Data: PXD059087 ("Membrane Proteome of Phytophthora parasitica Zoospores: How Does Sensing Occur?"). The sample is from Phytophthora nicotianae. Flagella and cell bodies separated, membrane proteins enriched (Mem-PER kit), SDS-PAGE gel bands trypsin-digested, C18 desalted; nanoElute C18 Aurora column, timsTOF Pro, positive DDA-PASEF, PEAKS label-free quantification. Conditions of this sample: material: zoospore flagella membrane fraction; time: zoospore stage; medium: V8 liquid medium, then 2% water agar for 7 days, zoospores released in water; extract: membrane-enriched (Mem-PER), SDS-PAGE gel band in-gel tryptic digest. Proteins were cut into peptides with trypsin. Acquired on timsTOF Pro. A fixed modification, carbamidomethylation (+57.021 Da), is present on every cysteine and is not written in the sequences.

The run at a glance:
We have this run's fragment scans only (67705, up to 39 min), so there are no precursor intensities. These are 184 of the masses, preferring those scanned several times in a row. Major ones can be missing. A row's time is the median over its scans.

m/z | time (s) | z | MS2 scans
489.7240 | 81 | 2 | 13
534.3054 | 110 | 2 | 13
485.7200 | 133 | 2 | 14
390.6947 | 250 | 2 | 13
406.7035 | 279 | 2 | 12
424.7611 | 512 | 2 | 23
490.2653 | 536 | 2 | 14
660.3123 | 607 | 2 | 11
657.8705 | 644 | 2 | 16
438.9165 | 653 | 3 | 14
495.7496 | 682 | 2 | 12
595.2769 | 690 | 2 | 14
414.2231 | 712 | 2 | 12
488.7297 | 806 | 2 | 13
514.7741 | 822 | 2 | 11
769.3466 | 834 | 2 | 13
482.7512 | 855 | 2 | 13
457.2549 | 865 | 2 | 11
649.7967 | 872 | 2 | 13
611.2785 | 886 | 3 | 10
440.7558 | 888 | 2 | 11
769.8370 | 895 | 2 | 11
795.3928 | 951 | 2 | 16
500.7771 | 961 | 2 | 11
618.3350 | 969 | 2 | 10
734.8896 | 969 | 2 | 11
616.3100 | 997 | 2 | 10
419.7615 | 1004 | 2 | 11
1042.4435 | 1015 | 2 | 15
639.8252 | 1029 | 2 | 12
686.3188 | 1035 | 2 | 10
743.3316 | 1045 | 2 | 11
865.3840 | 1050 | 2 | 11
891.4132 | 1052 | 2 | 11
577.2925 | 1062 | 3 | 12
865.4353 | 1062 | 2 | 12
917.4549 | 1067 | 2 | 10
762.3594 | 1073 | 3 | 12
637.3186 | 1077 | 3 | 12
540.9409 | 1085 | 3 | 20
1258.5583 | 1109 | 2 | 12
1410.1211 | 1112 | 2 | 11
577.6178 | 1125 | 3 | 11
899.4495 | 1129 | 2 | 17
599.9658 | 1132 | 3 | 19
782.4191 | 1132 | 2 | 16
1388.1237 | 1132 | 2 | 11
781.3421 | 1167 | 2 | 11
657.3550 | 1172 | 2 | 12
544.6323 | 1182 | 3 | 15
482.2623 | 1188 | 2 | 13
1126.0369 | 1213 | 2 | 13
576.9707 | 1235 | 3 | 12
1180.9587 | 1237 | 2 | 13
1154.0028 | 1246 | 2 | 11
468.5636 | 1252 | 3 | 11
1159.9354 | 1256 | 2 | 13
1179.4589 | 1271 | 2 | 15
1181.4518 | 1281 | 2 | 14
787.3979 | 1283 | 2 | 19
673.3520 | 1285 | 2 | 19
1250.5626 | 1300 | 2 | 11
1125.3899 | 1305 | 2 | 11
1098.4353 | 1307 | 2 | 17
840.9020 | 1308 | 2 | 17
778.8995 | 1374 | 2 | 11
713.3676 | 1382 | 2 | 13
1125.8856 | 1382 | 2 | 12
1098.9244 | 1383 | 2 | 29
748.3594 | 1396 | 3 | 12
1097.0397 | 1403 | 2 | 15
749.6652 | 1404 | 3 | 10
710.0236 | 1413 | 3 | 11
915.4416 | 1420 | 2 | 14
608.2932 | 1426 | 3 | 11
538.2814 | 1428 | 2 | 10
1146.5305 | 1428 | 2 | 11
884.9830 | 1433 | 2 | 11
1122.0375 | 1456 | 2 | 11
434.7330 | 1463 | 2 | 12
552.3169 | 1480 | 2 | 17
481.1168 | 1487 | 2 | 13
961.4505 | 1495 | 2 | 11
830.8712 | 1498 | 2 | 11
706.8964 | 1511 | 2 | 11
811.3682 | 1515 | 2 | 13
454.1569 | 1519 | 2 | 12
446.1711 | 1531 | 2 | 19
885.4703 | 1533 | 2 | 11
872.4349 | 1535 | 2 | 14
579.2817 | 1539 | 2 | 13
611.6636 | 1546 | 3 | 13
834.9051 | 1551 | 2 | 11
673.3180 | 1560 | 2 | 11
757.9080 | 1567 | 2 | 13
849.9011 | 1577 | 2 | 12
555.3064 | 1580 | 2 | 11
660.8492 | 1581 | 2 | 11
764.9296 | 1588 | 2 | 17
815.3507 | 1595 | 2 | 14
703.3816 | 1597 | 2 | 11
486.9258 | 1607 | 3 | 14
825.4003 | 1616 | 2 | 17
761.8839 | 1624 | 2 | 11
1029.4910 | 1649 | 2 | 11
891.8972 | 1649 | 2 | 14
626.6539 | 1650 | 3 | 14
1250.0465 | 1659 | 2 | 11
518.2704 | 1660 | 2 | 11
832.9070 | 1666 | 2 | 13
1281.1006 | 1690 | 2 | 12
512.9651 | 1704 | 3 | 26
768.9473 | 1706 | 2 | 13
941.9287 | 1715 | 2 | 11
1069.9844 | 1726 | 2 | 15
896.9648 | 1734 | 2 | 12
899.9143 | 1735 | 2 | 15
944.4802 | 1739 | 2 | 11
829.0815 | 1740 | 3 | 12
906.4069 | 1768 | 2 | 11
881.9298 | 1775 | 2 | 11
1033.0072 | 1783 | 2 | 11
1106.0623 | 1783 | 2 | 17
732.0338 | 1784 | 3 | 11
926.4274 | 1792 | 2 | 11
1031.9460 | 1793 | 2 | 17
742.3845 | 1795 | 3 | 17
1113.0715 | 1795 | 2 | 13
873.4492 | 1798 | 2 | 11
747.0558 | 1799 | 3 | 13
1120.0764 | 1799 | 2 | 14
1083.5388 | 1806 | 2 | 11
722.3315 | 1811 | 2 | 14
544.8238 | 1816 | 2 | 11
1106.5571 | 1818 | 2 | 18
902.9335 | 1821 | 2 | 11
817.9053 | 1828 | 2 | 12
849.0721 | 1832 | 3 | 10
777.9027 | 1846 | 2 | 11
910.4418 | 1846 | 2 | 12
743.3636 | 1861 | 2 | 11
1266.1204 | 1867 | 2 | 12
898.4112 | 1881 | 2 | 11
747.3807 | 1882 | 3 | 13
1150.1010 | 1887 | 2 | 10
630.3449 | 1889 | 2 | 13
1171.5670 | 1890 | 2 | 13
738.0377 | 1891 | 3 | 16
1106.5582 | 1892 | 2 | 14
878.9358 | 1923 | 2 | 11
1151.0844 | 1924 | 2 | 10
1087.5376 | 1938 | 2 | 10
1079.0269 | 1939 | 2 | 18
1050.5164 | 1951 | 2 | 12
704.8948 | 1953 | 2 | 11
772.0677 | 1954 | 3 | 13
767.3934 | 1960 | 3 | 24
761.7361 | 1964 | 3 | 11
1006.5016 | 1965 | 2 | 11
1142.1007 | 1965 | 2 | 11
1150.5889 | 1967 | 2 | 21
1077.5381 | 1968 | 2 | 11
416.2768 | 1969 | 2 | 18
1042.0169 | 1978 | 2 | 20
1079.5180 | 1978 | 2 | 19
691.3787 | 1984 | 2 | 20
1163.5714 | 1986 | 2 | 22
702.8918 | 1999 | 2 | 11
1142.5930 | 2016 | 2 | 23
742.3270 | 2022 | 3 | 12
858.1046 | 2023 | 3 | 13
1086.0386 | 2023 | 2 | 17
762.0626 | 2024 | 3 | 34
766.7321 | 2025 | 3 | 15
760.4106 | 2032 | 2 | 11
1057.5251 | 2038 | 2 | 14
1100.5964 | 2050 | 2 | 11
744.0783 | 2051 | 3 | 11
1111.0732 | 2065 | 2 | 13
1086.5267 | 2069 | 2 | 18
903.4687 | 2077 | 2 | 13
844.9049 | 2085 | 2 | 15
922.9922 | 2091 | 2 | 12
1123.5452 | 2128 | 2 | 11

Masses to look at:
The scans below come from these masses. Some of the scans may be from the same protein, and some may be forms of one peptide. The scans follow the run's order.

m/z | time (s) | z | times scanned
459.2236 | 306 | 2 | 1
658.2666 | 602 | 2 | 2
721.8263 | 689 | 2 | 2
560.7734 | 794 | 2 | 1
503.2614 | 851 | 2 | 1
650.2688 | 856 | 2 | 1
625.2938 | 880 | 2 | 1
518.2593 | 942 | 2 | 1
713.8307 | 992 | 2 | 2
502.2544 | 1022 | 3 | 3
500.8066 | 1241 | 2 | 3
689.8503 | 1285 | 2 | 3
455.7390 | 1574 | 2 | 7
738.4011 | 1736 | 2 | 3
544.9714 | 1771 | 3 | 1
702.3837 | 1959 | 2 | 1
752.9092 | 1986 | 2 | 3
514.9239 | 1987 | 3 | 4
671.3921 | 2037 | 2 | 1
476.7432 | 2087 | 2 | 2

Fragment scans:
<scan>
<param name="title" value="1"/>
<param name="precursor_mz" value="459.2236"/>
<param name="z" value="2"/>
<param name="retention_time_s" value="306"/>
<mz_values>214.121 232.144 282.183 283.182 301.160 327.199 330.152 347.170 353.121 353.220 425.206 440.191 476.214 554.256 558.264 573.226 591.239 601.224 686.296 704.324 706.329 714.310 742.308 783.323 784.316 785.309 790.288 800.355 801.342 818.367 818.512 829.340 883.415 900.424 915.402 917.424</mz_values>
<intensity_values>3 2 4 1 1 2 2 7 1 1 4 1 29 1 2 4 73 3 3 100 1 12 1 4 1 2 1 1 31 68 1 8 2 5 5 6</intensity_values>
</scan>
Candidates, best first: {"VNIDEN[+0.9840]GR": 0.99}
Marked peaks:
mz,ion
232.144,y(2)
347.170,y(3)
476.214,y(4)
591.239,y(5)
704.324,y(6)
818.367,y(7)
214.121,b(2)
327.199,b(3)
686.296,b(6)
573.226,y(5)-H2O
800.355,y(7)-H2O
801.342,y(7)-NH3
425.206,b(4)-NH3
554.256,b(5)-NH3

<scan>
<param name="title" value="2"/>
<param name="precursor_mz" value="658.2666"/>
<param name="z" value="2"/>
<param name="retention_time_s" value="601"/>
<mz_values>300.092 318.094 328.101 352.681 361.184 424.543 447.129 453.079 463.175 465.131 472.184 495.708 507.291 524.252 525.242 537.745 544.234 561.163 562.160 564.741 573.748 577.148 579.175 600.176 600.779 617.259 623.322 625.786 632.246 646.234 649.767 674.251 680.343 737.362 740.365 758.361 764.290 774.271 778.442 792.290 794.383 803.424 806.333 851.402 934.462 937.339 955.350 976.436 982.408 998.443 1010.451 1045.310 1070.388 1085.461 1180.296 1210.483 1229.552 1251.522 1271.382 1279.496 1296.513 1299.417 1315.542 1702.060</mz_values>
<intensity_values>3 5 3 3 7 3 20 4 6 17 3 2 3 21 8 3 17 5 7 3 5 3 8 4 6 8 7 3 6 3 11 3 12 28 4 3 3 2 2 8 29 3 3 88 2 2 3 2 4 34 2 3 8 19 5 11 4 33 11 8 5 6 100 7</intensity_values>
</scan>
Candidates, best first: {"DDSM[+15.9949]GGGGVYDAR": 0.99}
Marked peaks:
mz,ion
361.184,y(3)
524.252,y(4)
623.322,y(5)
680.343,y(6)
737.362,y(7)
794.383,y(8)
851.402,y(9)
998.443,y(10)
1085.461,y(11)
318.094,b(3)
465.131,b(4)
579.175,b(6)
792.290,b(9)
955.350,b(10)
1070.388,b(11)
447.129,b(4)-H2O
561.163,b(6)-H2O
774.271,b(9)-H2O
937.339,b(10)-H2O
764.290,a(9)
649.767,parent-NH3++

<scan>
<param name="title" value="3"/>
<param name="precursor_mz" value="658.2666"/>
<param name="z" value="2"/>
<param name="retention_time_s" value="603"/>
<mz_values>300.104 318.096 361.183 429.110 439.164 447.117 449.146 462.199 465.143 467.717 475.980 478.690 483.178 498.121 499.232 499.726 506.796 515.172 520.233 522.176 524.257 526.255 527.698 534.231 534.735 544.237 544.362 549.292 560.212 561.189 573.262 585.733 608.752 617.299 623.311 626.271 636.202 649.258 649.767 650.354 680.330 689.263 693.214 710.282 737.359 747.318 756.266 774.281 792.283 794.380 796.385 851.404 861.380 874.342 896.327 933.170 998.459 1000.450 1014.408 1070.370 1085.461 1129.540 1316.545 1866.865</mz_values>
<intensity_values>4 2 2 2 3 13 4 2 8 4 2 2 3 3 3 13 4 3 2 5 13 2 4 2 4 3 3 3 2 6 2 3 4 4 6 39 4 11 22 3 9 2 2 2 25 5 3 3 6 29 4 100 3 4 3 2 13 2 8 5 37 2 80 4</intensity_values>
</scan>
Same precursor as scan 2 and at about the same time. Recurring here: scan 2's b(11), y(3), y(5), y(6), y(7), y(8), y(9) and y(11).
Candidates, best first: {"DDSM[+15.9949]GGGGVYDAR": 0.99}
Marked peaks:
mz,ion
361.183,y(3)
623.311,y(5)
680.330,y(6)
737.359,y(7)
794.380,y(8)
851.404,y(9)
499.726,y(10)++
1085.461,y(11)
318.096,b(3)
636.202,b(7)
693.214,b(8)
792.283,b(9)
1070.370,b(11)
534.231,y(11)-H2O++
534.735,y(11)-NH3++
447.117,b(4)-H2O
515.172,b(6)-CH4SO
774.281,b(9)-H2O
649.258,parent-H2O++

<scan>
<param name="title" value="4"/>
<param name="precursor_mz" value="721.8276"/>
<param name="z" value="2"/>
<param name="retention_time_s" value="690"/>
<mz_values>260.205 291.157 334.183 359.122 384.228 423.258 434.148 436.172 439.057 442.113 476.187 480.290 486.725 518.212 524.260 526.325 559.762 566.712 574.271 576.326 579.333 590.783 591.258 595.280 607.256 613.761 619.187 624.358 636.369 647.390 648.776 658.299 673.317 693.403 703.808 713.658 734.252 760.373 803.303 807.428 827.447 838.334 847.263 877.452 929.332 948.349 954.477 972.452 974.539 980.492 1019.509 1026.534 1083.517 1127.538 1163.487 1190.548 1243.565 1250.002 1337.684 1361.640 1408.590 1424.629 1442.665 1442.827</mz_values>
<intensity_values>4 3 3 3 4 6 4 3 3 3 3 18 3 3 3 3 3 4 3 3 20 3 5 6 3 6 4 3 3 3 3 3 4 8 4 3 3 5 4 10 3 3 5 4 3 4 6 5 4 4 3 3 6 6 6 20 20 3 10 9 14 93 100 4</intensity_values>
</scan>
Candidates, best first: {"QACEM[+15.9949]NNVGYIK": 0.99}
Marked peaks:
mz,ion
423.258,y(3)
480.290,y(4)
693.403,y(6)
807.428,y(7)
954.477,y(8)
1083.517,y(9)
1243.565,y(10)
613.761,y(10)-NH3++
619.187,b(5)-NH3
847.263,b(7)-NH3

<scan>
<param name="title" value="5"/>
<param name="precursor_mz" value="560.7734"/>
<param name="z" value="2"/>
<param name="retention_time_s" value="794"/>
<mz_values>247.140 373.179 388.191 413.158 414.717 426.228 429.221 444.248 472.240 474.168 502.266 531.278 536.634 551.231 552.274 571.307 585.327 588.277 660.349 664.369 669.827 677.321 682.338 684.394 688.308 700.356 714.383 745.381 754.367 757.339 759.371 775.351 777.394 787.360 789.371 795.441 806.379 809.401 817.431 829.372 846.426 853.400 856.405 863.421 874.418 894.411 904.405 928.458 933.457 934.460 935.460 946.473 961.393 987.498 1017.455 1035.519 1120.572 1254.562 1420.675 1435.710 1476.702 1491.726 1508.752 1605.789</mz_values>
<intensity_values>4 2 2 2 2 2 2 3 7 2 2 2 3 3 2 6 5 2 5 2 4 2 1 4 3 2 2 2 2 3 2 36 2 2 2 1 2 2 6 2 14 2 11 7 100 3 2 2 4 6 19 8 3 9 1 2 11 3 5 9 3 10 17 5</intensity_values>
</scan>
Candidates, best first: {"SSEVKEDVID": 0.99}
Marked peaks:
mz,ion
817.431,y(7)
946.473,y(8)
531.278,b(5)
775.351,b(7)
874.418,b(8)
987.498,b(9)
700.356,y(6)-H2O
928.458,y(8)-H2O
757.339,b(7)-H2O
856.405,b(8)-H2O
846.426,a(8)
444.248,int SEVK
472.240,int VKED

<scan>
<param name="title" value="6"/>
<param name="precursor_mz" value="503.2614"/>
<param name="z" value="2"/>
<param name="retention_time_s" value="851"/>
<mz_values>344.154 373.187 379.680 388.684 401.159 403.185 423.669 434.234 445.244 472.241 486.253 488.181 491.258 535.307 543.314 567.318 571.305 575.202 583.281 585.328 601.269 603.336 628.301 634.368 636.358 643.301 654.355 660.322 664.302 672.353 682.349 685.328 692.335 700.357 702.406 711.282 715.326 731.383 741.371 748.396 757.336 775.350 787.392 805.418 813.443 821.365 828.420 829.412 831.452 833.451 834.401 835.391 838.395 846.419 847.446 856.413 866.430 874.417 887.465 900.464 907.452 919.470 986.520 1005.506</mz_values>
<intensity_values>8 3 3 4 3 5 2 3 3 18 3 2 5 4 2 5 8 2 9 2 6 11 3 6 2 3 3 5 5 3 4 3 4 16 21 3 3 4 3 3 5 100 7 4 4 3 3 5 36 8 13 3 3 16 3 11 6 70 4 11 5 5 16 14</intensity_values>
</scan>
Relative to scan 5, the neutral mass is about 115.02 Da lighter. Shared peaks include that scan's b(7) and b(8). Shifted by that mass: scan 5's y(7) to 702.406 (y(6) here), y(8) to 831.452 (y(7) here).
Candidates, best first: {"SSEVKEDVI": 0.99}
Marked peaks:
mz,ion
603.336,y(5)
702.406,y(6)
831.452,y(7)
403.185,b(4)
660.322,b(6)
775.350,b(7)
874.417,b(8)
585.328,y(5)-H2O
813.443,y(7)-H2O
900.464,y(8)-H2O
643.301,b(6)-NH3
757.336,b(7)-H2O
856.413,b(8)-H2O
846.419,a(8)
472.241,int VKED

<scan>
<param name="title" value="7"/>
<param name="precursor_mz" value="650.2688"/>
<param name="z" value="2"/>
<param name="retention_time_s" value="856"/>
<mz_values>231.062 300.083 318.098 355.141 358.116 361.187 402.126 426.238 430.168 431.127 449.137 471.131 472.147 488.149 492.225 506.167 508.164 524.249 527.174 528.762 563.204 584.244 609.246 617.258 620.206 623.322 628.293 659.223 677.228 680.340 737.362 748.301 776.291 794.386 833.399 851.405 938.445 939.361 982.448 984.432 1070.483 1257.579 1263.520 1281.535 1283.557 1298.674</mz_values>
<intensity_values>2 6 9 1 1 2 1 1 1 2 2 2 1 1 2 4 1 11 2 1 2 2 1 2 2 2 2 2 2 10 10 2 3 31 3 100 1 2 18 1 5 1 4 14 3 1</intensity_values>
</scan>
Against scan 2, this peptide measures about 16.00 Da lighter. Recurring here: that scan's b(3), y(3), y(4), y(5), y(6), y(7), y(8) and y(9). Shifted by that mass: that scan's b(4) to 449.137, b(9) to 776.291, b(10) to 939.361, y(10) to 982.448.
Candidates, best first: {"DDSMGGGGVYDAR": 0.99}
Marked peaks:
mz,ion
361.187,y(3)
524.249,y(4)
623.322,y(5)
680.340,y(6)
737.362,y(7)
794.386,y(8)
851.405,y(9)
982.448,y(10)
231.062,b(2)
318.098,b(3)
449.137,b(4)
506.167,b(5)
620.206,b(7)
677.228,b(8)
776.291,b(9)
939.361,b(10)
833.399,y(9)-H2O
584.244,y(12)-NH3++
300.083,b(3)-H2O
431.127,b(4)-H2O
488.149,b(5)-H2O
659.223,b(8)-H2O
748.301,a(9)

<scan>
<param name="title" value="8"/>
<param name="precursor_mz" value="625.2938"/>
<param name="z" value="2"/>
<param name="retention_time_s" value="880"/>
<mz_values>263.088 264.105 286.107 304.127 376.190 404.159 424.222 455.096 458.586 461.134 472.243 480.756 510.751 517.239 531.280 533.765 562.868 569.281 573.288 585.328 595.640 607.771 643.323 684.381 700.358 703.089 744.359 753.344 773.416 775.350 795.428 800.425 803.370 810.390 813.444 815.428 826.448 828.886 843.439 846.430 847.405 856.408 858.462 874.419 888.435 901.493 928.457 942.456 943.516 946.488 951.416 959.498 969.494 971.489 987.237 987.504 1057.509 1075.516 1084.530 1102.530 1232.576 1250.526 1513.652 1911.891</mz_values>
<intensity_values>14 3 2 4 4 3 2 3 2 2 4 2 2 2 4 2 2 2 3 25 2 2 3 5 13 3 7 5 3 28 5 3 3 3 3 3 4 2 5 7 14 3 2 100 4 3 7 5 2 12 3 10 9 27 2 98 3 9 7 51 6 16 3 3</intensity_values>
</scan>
Relative to scan 5, this peptide measures about 129.04 Da heavier. Shared peaks include that scan's b(5), b(7), b(8) and b(9). Moved by the same mass: scan 5's y(8) to 1075.516 (y(9) here).
Candidates, best first: {"SSEVKEDVIDE": 0.99}
Marked peaks:
mz,ion
263.088,y(2)
847.405,y(7)
1075.516,y(9)
531.280,b(5)
775.350,b(7)
874.419,b(8)
987.504,b(9)
1102.530,b(10)
1057.509,y(9)-H2O
286.107,b(3)-H2O
856.408,b(8)-H2O
969.494,b(9)-H2O
1084.530,b(10)-H2O
472.243,int VKED

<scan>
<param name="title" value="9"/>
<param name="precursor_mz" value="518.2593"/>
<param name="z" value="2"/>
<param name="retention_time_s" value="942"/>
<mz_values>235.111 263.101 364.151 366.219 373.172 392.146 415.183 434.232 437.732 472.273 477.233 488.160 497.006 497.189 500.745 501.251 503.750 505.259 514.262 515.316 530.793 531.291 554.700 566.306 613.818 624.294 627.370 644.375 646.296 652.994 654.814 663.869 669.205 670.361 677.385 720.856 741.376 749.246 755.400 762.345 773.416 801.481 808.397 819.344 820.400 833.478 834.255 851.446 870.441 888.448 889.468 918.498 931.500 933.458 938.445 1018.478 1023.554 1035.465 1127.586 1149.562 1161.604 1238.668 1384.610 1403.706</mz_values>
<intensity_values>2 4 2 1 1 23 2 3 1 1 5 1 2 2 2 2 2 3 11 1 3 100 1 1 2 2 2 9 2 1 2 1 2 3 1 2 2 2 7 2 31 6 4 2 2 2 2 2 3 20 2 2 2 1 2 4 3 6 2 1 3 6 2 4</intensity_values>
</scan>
Candidates, best first: {"FDEIPSTAR": 0.99}
Marked peaks:
mz,ion
434.232,y(4)
531.291,y(5)
644.375,y(6)
773.416,y(7)
888.448,y(8)
263.101,b(2)
392.146,b(3)
514.262,y(5)-NH3
755.400,y(7)-H2O
870.441,y(8)-H2O
235.111,a(2)
364.151,a(3)

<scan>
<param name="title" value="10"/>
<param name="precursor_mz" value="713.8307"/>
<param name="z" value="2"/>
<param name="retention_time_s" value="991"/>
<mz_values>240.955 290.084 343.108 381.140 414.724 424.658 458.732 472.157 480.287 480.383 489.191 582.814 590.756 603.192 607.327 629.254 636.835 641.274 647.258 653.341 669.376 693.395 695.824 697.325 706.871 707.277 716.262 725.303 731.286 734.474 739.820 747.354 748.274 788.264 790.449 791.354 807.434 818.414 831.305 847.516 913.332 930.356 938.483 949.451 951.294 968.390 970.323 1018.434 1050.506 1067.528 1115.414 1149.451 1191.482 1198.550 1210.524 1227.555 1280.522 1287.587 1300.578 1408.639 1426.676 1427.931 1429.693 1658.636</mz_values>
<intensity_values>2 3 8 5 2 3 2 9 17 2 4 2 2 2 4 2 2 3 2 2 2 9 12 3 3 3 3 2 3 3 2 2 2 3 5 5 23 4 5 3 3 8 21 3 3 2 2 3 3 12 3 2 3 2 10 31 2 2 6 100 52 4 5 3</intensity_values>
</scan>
Relative to scan 4, this peptide measures about 15.99 Da lighter. Shared peaks include that scan's y(4), y(6) and y(7). Shifted by that mass: scan 4's y(8) to 938.483, y(9) to 1067.528, y(10) to 1227.555.
Candidates, best first: {"QACEMNNVGYIK": 0.99}
Marked peaks:
mz,ion
480.287,y(4)
693.395,y(6)
807.434,y(7)
938.483,y(8)
1067.528,y(9)
1227.555,y(10)
1280.522,b(11)
1050.506,y(9)-NH3
1210.524,y(10)-NH3
641.274,y(11)-NH3++
343.108,b(3)-NH3
472.157,b(4)-NH3
603.192,b(5)-NH3
716.262,b(6)-H2O
930.356,b(8)-NH3
1149.451,b(10)-H2O

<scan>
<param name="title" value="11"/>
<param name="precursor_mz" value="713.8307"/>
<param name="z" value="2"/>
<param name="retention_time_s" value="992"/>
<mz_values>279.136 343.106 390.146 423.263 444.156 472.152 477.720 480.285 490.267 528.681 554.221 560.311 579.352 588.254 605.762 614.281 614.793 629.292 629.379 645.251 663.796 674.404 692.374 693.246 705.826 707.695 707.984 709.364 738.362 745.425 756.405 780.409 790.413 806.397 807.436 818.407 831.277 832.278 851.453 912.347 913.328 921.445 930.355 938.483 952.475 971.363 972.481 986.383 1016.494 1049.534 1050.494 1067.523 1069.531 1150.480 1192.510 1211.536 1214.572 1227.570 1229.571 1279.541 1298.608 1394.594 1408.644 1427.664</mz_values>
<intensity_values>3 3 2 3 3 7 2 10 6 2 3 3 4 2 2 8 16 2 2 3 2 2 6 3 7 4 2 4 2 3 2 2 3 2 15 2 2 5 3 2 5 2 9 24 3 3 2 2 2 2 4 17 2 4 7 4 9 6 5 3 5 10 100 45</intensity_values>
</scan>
The same precursor as scan 10 and at about the same time. Recurring here: scan 10's y(4), y(7), y(8), y(9) and y(10).
Candidates, best first: {"QACEMNNVGYIK": 0.99}
Marked peaks:
mz,ion
423.263,y(3)
480.285,y(4)
579.352,y(5)
807.436,y(7)
938.483,y(8)
1067.523,y(9)
1227.570,y(10)
614.281,y(10)++
1298.608,y(11)
790.413,y(7)-NH3
921.445,y(8)-NH3
1049.534,y(9)-H2O
1050.494,y(9)-NH3
605.762,y(10)-NH3++
343.106,b(3)-NH3
472.152,b(4)-NH3
831.277,b(7)-NH3
930.355,b(8)-NH3
986.383,b(9)-H2O

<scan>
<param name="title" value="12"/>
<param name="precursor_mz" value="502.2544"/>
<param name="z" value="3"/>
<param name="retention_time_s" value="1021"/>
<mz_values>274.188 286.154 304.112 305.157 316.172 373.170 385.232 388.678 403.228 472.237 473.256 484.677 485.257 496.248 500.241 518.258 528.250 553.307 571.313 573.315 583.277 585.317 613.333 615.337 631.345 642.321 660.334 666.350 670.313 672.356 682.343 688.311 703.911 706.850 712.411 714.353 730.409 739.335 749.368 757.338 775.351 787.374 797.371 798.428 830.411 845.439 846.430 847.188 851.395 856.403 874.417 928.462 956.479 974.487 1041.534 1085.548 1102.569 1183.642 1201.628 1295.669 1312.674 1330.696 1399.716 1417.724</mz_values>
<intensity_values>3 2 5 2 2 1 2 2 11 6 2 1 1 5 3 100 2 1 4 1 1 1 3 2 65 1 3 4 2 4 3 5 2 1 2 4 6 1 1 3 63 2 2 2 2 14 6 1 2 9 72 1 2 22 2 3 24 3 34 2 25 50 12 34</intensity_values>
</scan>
Against scan 8, the neutral mass is about 255.17 Da heavier. Shared peaks include scan 8's b(7) and b(8). Moved by the same mass: scan 8's y(2) to 518.258 (y(4) here), y(7) to 1102.569 (y(9) here), y(9) to 1330.696 (y(11) here).
Candidates, best first: {"SSEVKEDVIDEVR": 0.99}
Marked peaks:
mz,ion
274.188,y(2)
403.228,y(3)
518.258,y(4)
631.345,y(5)
316.172,y(5)++
730.409,y(6)
845.439,y(7)
974.487,y(8)
1102.569,y(9)
1201.628,y(10)
1330.696,y(11)
1417.724,y(12)
304.112,b(3)
775.351,b(7)
874.417,b(8)
500.241,y(4)-H2O
613.333,y(5)-H2O
712.411,y(6)-H2O
956.479,y(8)-H2O
1085.548,y(9)-NH3
1183.642,y(10)-H2O
1312.674,y(11)-H2O
1399.716,y(12)-H2O
642.321,b(6)-H2O
757.338,b(7)-H2O
856.403,b(8)-H2O
485.257,b(9)-H2O++
496.248,parent-H2O+++
373.170,int KED

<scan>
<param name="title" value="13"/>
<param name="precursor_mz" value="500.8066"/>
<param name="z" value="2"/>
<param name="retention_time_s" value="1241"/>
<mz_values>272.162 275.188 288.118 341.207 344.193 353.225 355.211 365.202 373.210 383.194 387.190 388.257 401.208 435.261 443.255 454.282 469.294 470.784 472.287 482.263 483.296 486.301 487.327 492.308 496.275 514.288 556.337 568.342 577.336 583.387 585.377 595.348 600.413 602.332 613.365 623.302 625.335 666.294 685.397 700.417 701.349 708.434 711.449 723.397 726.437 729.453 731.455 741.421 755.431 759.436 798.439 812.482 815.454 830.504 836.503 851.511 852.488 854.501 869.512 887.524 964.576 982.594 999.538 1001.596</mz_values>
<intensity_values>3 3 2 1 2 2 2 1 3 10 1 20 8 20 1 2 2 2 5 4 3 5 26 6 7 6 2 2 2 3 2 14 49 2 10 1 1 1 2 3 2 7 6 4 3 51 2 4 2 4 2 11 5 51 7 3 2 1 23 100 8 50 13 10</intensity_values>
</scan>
Candidates, best first: {"LGTEIVLQK": 0.99}
Marked peaks:
mz,ion
388.257,y(3)
487.327,y(4)
600.413,y(5)
729.453,y(6)
830.504,y(7)
887.524,y(8)
272.162,b(3)
401.208,b(4)
514.288,b(5)
613.365,b(6)
726.437,b(7)
854.501,b(8)
583.387,y(5)-NH3
711.449,y(6)-H2O
812.482,y(7)-H2O
869.512,y(8)-H2O
435.261,y(8)-H2O++
383.194,b(4)-H2O
496.275,b(5)-H2O
595.348,b(6)-H2O
708.434,b(7)-H2O
373.210,a(4)
288.118,int GTE
443.255,int TEIV

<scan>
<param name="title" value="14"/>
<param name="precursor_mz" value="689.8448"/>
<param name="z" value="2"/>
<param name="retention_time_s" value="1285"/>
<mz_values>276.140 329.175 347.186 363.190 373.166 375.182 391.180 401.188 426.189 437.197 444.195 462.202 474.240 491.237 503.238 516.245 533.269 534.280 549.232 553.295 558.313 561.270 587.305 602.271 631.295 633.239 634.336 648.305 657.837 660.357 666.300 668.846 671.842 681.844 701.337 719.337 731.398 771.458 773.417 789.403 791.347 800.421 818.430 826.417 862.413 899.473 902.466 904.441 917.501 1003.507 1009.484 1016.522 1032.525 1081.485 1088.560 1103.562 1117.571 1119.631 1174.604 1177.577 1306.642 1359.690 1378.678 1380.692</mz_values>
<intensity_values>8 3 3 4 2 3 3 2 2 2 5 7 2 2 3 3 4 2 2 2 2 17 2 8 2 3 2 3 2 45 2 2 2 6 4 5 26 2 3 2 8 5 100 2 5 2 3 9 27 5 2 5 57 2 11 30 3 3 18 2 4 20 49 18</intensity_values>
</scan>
Candidates, best first: {"GFAADVSAPTVSEK": 0.99}
Marked peaks:
mz,ion
363.190,y(3)
660.357,y(6)
731.398,y(7)
818.430,y(8)
917.501,y(9)
1032.525,y(10)
1103.562,y(11)
1174.604,y(12)
276.140,b(3)
462.202,b(5)
561.270,b(6)
648.305,b(7)
719.337,b(8)
1016.522,b(11)
800.421,y(8)-H2O
444.195,b(5)-H2O
701.337,b(8)-H2O

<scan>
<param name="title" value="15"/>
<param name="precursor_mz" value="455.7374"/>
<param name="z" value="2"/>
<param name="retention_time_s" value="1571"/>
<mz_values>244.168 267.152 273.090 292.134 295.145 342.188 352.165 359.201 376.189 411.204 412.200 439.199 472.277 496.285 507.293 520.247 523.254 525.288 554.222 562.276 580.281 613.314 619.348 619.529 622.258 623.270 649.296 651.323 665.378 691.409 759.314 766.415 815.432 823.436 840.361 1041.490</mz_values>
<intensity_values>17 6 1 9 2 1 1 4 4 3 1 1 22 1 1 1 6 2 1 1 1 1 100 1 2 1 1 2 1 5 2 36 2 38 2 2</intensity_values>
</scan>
Candidates, best first: {"SGFFIDPK": 0.99}
Marked peaks:
mz,ion
244.168,y(2)
472.277,y(4)
619.348,y(5)
766.415,y(6)
823.436,y(7)
292.134,b(3)
439.199,b(4)
649.296,b(6)-H2O
411.204,a(4)
267.152,int FF-CO
295.145,int FF
352.165,int GFF
376.189,int FID
523.254,int FFID

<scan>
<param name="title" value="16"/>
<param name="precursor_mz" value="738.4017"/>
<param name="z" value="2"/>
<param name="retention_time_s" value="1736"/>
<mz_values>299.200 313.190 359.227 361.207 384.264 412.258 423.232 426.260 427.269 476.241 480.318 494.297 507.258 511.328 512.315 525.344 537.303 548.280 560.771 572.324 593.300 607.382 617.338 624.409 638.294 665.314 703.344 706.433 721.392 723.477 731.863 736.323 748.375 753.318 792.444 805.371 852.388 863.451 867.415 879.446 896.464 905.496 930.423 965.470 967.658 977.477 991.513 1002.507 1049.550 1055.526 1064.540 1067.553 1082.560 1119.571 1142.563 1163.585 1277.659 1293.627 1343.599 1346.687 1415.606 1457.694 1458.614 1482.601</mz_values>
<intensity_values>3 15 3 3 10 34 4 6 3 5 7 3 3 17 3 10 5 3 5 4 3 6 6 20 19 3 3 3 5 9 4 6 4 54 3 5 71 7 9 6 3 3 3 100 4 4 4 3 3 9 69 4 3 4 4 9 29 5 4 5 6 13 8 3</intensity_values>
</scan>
Candidates, best first: {"VVNVVLVDYEGNR": 0.99}
Marked peaks:
mz,ion
638.294,y(5)
753.318,y(6)
852.388,y(7)
965.470,y(8)
1064.540,y(9)
1277.659,y(11)
313.190,b(3)
412.258,b(4)
511.328,b(5)
624.409,b(6)
723.477,b(7)
494.297,b(5)-NH3
607.382,b(6)-NH3
384.264,a(4)

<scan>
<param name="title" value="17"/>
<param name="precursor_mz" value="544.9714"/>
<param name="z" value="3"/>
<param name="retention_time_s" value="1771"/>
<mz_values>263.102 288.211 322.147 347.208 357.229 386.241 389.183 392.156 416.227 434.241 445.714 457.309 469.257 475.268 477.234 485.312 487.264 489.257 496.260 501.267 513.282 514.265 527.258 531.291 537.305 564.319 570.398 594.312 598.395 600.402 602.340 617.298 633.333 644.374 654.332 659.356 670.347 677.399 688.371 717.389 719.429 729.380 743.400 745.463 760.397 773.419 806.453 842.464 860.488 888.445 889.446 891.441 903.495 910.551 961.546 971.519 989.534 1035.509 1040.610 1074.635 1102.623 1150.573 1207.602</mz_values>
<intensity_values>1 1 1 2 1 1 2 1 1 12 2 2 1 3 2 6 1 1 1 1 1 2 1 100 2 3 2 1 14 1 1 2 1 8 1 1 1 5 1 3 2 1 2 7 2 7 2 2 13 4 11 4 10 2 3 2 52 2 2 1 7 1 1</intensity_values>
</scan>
Relative to scan 9, the neutral mass is about 597.39 Da heavier. Shared peaks include scan 9's y(4), y(5), y(6), y(7) and y(8). Moved by the same mass: that scan's b(2) to 860.488 (b(8) here), b(3) to 989.534 (b(9) here).
Candidates, best first: {"KTGVVLFDEIPSTAR": 0.99}
Marked peaks:
mz,ion
347.208,y(3)
434.241,y(4)
531.291,y(5)
644.374,y(6)
773.419,y(7)
888.445,y(8)
1035.509,y(9)
386.241,b(4)
485.312,b(5)
598.395,b(6)
745.463,b(7)
860.488,b(8)
989.534,b(9)
1102.623,b(10)
416.227,y(4)-H2O
513.282,y(5)-H2O
514.265,y(5)-NH3
971.519,b(9)-H2O
570.398,a(6)
961.546,a(9)
263.102,int FD

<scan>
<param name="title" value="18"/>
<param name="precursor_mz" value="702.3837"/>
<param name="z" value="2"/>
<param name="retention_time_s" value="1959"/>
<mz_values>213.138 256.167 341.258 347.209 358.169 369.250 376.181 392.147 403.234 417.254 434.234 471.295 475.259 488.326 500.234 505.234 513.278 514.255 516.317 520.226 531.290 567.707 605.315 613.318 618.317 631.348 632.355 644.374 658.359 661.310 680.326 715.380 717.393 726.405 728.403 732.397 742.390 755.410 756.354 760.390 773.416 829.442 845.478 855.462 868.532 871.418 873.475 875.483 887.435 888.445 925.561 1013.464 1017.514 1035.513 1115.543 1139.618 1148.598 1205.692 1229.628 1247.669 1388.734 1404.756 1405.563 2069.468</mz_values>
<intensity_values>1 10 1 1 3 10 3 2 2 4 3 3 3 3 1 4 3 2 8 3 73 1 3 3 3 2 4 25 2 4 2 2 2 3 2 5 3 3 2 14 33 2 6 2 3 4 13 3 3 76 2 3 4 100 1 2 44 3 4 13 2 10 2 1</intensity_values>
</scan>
Compared with scan 17, the neutral mass is about 229.14 Da lighter. Recurring here: scan 17's y(3), y(4), y(5), y(6), y(7), y(8) and y(9). Moved by the same mass: scan 17's b(5) to 256.167 (b(3) here), b(6) to 369.250 (b(4) here), b(7) to 516.317 (b(5) here), b(8) to 631.348 (b(6) here), b(9) to 760.390 (b(7) here).
Candidates, best first: {"GVVLFDEIPSTAR": 0.99}
Marked peaks:
mz,ion
347.209,y(3)
434.234,y(4)
531.290,y(5)
644.374,y(6)
773.416,y(7)
888.445,y(8)
1035.513,y(9)
1148.598,y(10)
1247.669,y(11)
256.167,b(3)
369.250,b(4)
516.317,b(5)
631.348,b(6)
760.390,b(7)
873.475,b(8)
513.278,y(5)-H2O
755.410,y(7)-H2O
871.418,y(8)-NH3
1017.514,y(9)-H2O
855.462,b(8)-H2O
341.258,a(4)
488.326,a(5)
732.397,a(7)
845.478,a(8)
392.147,int FDE
475.259,int VLFD
505.234,int LFDE

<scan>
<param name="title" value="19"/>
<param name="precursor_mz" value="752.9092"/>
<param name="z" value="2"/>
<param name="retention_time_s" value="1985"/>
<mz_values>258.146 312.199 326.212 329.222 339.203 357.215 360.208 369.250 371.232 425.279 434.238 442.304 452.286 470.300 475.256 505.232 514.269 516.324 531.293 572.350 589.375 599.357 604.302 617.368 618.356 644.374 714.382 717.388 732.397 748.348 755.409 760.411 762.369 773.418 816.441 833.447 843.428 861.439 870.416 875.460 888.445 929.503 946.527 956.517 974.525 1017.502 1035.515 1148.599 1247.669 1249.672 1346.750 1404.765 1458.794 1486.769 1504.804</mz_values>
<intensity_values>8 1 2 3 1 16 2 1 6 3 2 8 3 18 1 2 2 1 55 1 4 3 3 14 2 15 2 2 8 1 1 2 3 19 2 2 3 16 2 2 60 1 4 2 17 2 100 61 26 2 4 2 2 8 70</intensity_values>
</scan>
Compared with scan 18, the neutral mass is about 101.05 Da heavier. The peaks in common include scan 18's y(4), y(5), y(6), y(7), y(8), y(9), y(10) and y(11). Shifted by that mass: that scan's b(3) to 357.215 (b(4) here), b(4) to 470.300 (b(5) here), b(5) to 617.368 (b(6) here), b(6) to 732.397 (b(7) here), b(7) to 861.439 (b(8) here).
Candidates, best first: {"TGVVLFDEIPSTAR": 0.99}
Marked peaks:
mz,ion
434.238,y(4)
531.293,y(5)
644.374,y(6)
773.418,y(7)
888.445,y(8)
1035.515,y(9)
1148.599,y(10)
1247.669,y(11)
258.146,b(3)
357.215,b(4)
470.300,b(5)
617.368,b(6)
732.397,b(7)
861.439,b(8)
974.525,b(9)
514.269,y(5)-NH3
755.409,y(7)-H2O
1017.502,y(9)-H2O
339.203,b(4)-H2O
452.286,b(5)-H2O
599.357,b(6)-H2O
714.382,b(7)-H2O
843.428,b(8)-H2O
956.517,b(9)-H2O
329.222,a(4)
442.304,a(5)
589.375,a(6)
833.447,a(8)
946.527,a(9)
1504.804,parent
369.250,int GVVL
475.256,int VLFD
505.232,int LFDE

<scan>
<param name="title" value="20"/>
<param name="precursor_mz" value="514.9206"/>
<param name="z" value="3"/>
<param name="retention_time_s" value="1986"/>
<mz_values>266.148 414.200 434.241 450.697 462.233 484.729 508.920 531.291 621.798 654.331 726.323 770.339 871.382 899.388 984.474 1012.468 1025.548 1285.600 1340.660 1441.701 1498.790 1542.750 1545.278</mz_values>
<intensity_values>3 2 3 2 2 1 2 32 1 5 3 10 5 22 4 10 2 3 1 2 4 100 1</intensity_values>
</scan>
Candidates, best first: {"TGVVLFDEIPSTAR + a calcium ion in place of two protons (+37.947 Da) (site open)": 0.40, "anything else": 0.60}
Marked peaks:
mz,ion
434.241,y(4)
531.291,y(5)
266.148,y(5)++
1285.600,y(11)
462.233,y(12)+++
1441.701,y(13)
770.339,b(7)
899.388,b(8)
1012.468,b(9)
984.474,a(9)
508.920,parent-H2O+++
1542.750,parent

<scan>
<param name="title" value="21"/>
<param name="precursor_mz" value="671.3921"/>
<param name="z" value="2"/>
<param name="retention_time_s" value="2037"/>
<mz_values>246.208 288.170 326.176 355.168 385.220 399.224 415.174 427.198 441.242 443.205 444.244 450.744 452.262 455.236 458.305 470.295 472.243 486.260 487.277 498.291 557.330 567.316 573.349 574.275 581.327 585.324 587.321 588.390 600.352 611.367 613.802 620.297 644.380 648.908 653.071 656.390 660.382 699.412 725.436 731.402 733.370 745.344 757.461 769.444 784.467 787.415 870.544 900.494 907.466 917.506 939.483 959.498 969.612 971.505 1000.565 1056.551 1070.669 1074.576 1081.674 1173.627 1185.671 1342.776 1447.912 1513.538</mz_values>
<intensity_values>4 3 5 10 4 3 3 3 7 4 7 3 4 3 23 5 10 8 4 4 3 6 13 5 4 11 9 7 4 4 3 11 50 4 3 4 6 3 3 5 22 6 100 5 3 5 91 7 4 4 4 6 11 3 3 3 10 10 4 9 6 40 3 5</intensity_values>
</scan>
Candidates, best first: {"VGDTVLLADGLIR": 0.99}
Marked peaks:
mz,ion
458.305,y(4)
644.380,y(6)
757.461,y(7)
870.544,y(8)
969.612,y(9)
1070.669,y(10)
1185.671,y(11)
472.243,b(5)
585.324,b(6)
769.444,b(8)
355.168,b(4)-H2O
567.316,b(6)-H2O
444.244,a(5)
557.330,a(6)
399.224,int DGLI

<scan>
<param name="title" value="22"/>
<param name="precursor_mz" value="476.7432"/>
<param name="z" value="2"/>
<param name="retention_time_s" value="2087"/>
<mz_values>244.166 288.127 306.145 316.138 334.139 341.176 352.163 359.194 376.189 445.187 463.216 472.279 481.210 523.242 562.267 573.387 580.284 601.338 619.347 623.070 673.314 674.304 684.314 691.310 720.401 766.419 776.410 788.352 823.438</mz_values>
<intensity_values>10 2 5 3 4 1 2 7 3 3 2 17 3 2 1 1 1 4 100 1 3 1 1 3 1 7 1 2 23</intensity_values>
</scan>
Relative to scan 15, this peptide measures about 42.01 Da heavier. The peaks in common include that scan's y(2), y(4), y(5), y(6) and y(7). Shifted by that mass: that scan's b(3) to 334.139, b(4) to 481.210.
Candidates, best first: {"[+42.0106]-SGFFIDPK": 0.99}
Marked peaks:
mz,ion
244.166,y(2)
359.194,y(3)
472.279,y(4)
619.347,y(5)
766.419,y(6)
823.438,y(7)
334.139,b(3)
481.210,b(4)
601.338,y(5)-H2O
691.310,b(6)-H2O
306.145,a(3)
376.189,int FID

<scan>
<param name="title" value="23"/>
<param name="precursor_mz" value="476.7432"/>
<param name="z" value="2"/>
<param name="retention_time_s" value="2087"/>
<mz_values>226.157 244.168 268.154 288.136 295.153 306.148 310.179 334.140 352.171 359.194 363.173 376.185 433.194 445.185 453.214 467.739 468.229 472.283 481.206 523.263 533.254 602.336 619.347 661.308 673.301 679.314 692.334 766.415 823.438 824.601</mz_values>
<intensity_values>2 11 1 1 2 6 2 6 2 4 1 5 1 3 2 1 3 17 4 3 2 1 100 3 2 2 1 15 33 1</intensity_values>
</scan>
Same precursor as scan 22 and at about the same time. The peaks in common include scan 22's b(3), b(4), y(2), y(3), y(4), y(5), y(6) and y(7).
Candidates, best first: {"[+42.0106]-SGFFIDPK": 0.99}
Marked peaks:
mz,ion
244.168,y(2)
359.194,y(3)
472.283,y(4)
619.347,y(5)
310.179,y(5)++
766.415,y(6)
823.438,y(7)
334.140,b(3)
481.206,b(4)
226.157,y(2)-H2O
306.148,a(3)
453.214,a(4)
467.739,parent-H2O++
468.229,parent-NH3++
376.185,int FID

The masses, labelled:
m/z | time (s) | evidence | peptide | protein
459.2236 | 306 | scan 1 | VNIDEN[+0.9840]GR | Ca2:Cation Antiporter (CaCA) Family (W2MDT9)
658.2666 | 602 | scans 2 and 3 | DDSM[+15.9949]GGGGVYDAR | Uncharacterized protein (W2HMV9)
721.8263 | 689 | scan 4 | QACEM[+15.9949]NNVGYIK | Uncharacterized protein (W2HMV9)
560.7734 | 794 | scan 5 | SSEVKEDVID | Ca2:Cation Antiporter (CaCA) Family (W2MDT9)
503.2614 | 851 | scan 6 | SSEVKEDVI | Ca2:Cation Antiporter (CaCA) Family (W2MDT9)
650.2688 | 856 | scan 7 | DDSMGGGGVYDAR | Uncharacterized protein (W2HMV9)
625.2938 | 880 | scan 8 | SSEVKEDVIDE | Ca2:Cation Antiporter (CaCA) Family (W2MDT9)
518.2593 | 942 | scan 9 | FDEIPSTAR | Ca2:Cation Antiporter (CaCA) Family (W2MDT9)
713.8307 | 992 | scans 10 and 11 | QACEMNNVGYIK | Uncharacterized protein (W2HMV9)
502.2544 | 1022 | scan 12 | SSEVKEDVIDEVR | Ca2:Cation Antiporter (CaCA) Family (W2MDT9)
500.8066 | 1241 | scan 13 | LGTEIVLQK | Uncharacterized protein (W2HMV9)
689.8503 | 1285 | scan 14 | GFAADVSAPTVSEK | Uncharacterized protein (W2HMV9)
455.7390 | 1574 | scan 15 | SGFFIDPK | Ca2:Cation Antiporter (CaCA) Family (W2MDT9)
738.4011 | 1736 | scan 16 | VVNVVLVDYEGNR | Uncharacterized protein (W2HMV9)
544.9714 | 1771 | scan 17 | KTGVVLFDEIPSTAR | Ca2:Cation Antiporter (CaCA) Family (W2MDT9)
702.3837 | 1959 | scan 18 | GVVLFDEIPSTAR | Ca2:Cation Antiporter (CaCA) Family (W2MDT9)
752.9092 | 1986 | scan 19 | TGVVLFDEIPSTAR | Ca2:Cation Antiporter (CaCA) Family (W2MDT9)
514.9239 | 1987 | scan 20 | TGVVLFDEIPSTAR and a calcium ion in place of two protons (+37.947 Da), position not fixed by the fragments (only a guess) | Ca2:Cation Antiporter (CaCA) Family (W2MDT9), if the peptide is right
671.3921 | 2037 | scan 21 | VGDTVLLADGLIR | Pyruvate kinase (W2IBE9)
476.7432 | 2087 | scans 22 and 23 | [+42.0106]-SGFFIDPK | Ca2:Cation Antiporter (CaCA) Family (W2MDT9)

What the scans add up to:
- Scans 1, 5, 6, 8, 9, 12, 15, 17, 18, 19, 22 and 23: 10 peptides of Ca2:Cation Antiporter (CaCA) Family (AM587_10002516, W2MDT9). These scans cover residues 2-9, 114-121, 146-160 and 224-236 of its 563 residues. Scan 20 may belong here too.
- Scans 2, 3, 4, 7, 10, 11, 13, 14 and 16: 5 peptides of Uncharacterized protein (AM588_10002598, W2HMV9). These scans cover residues 22-48, 61-85 and 142-150 of its 190 residues.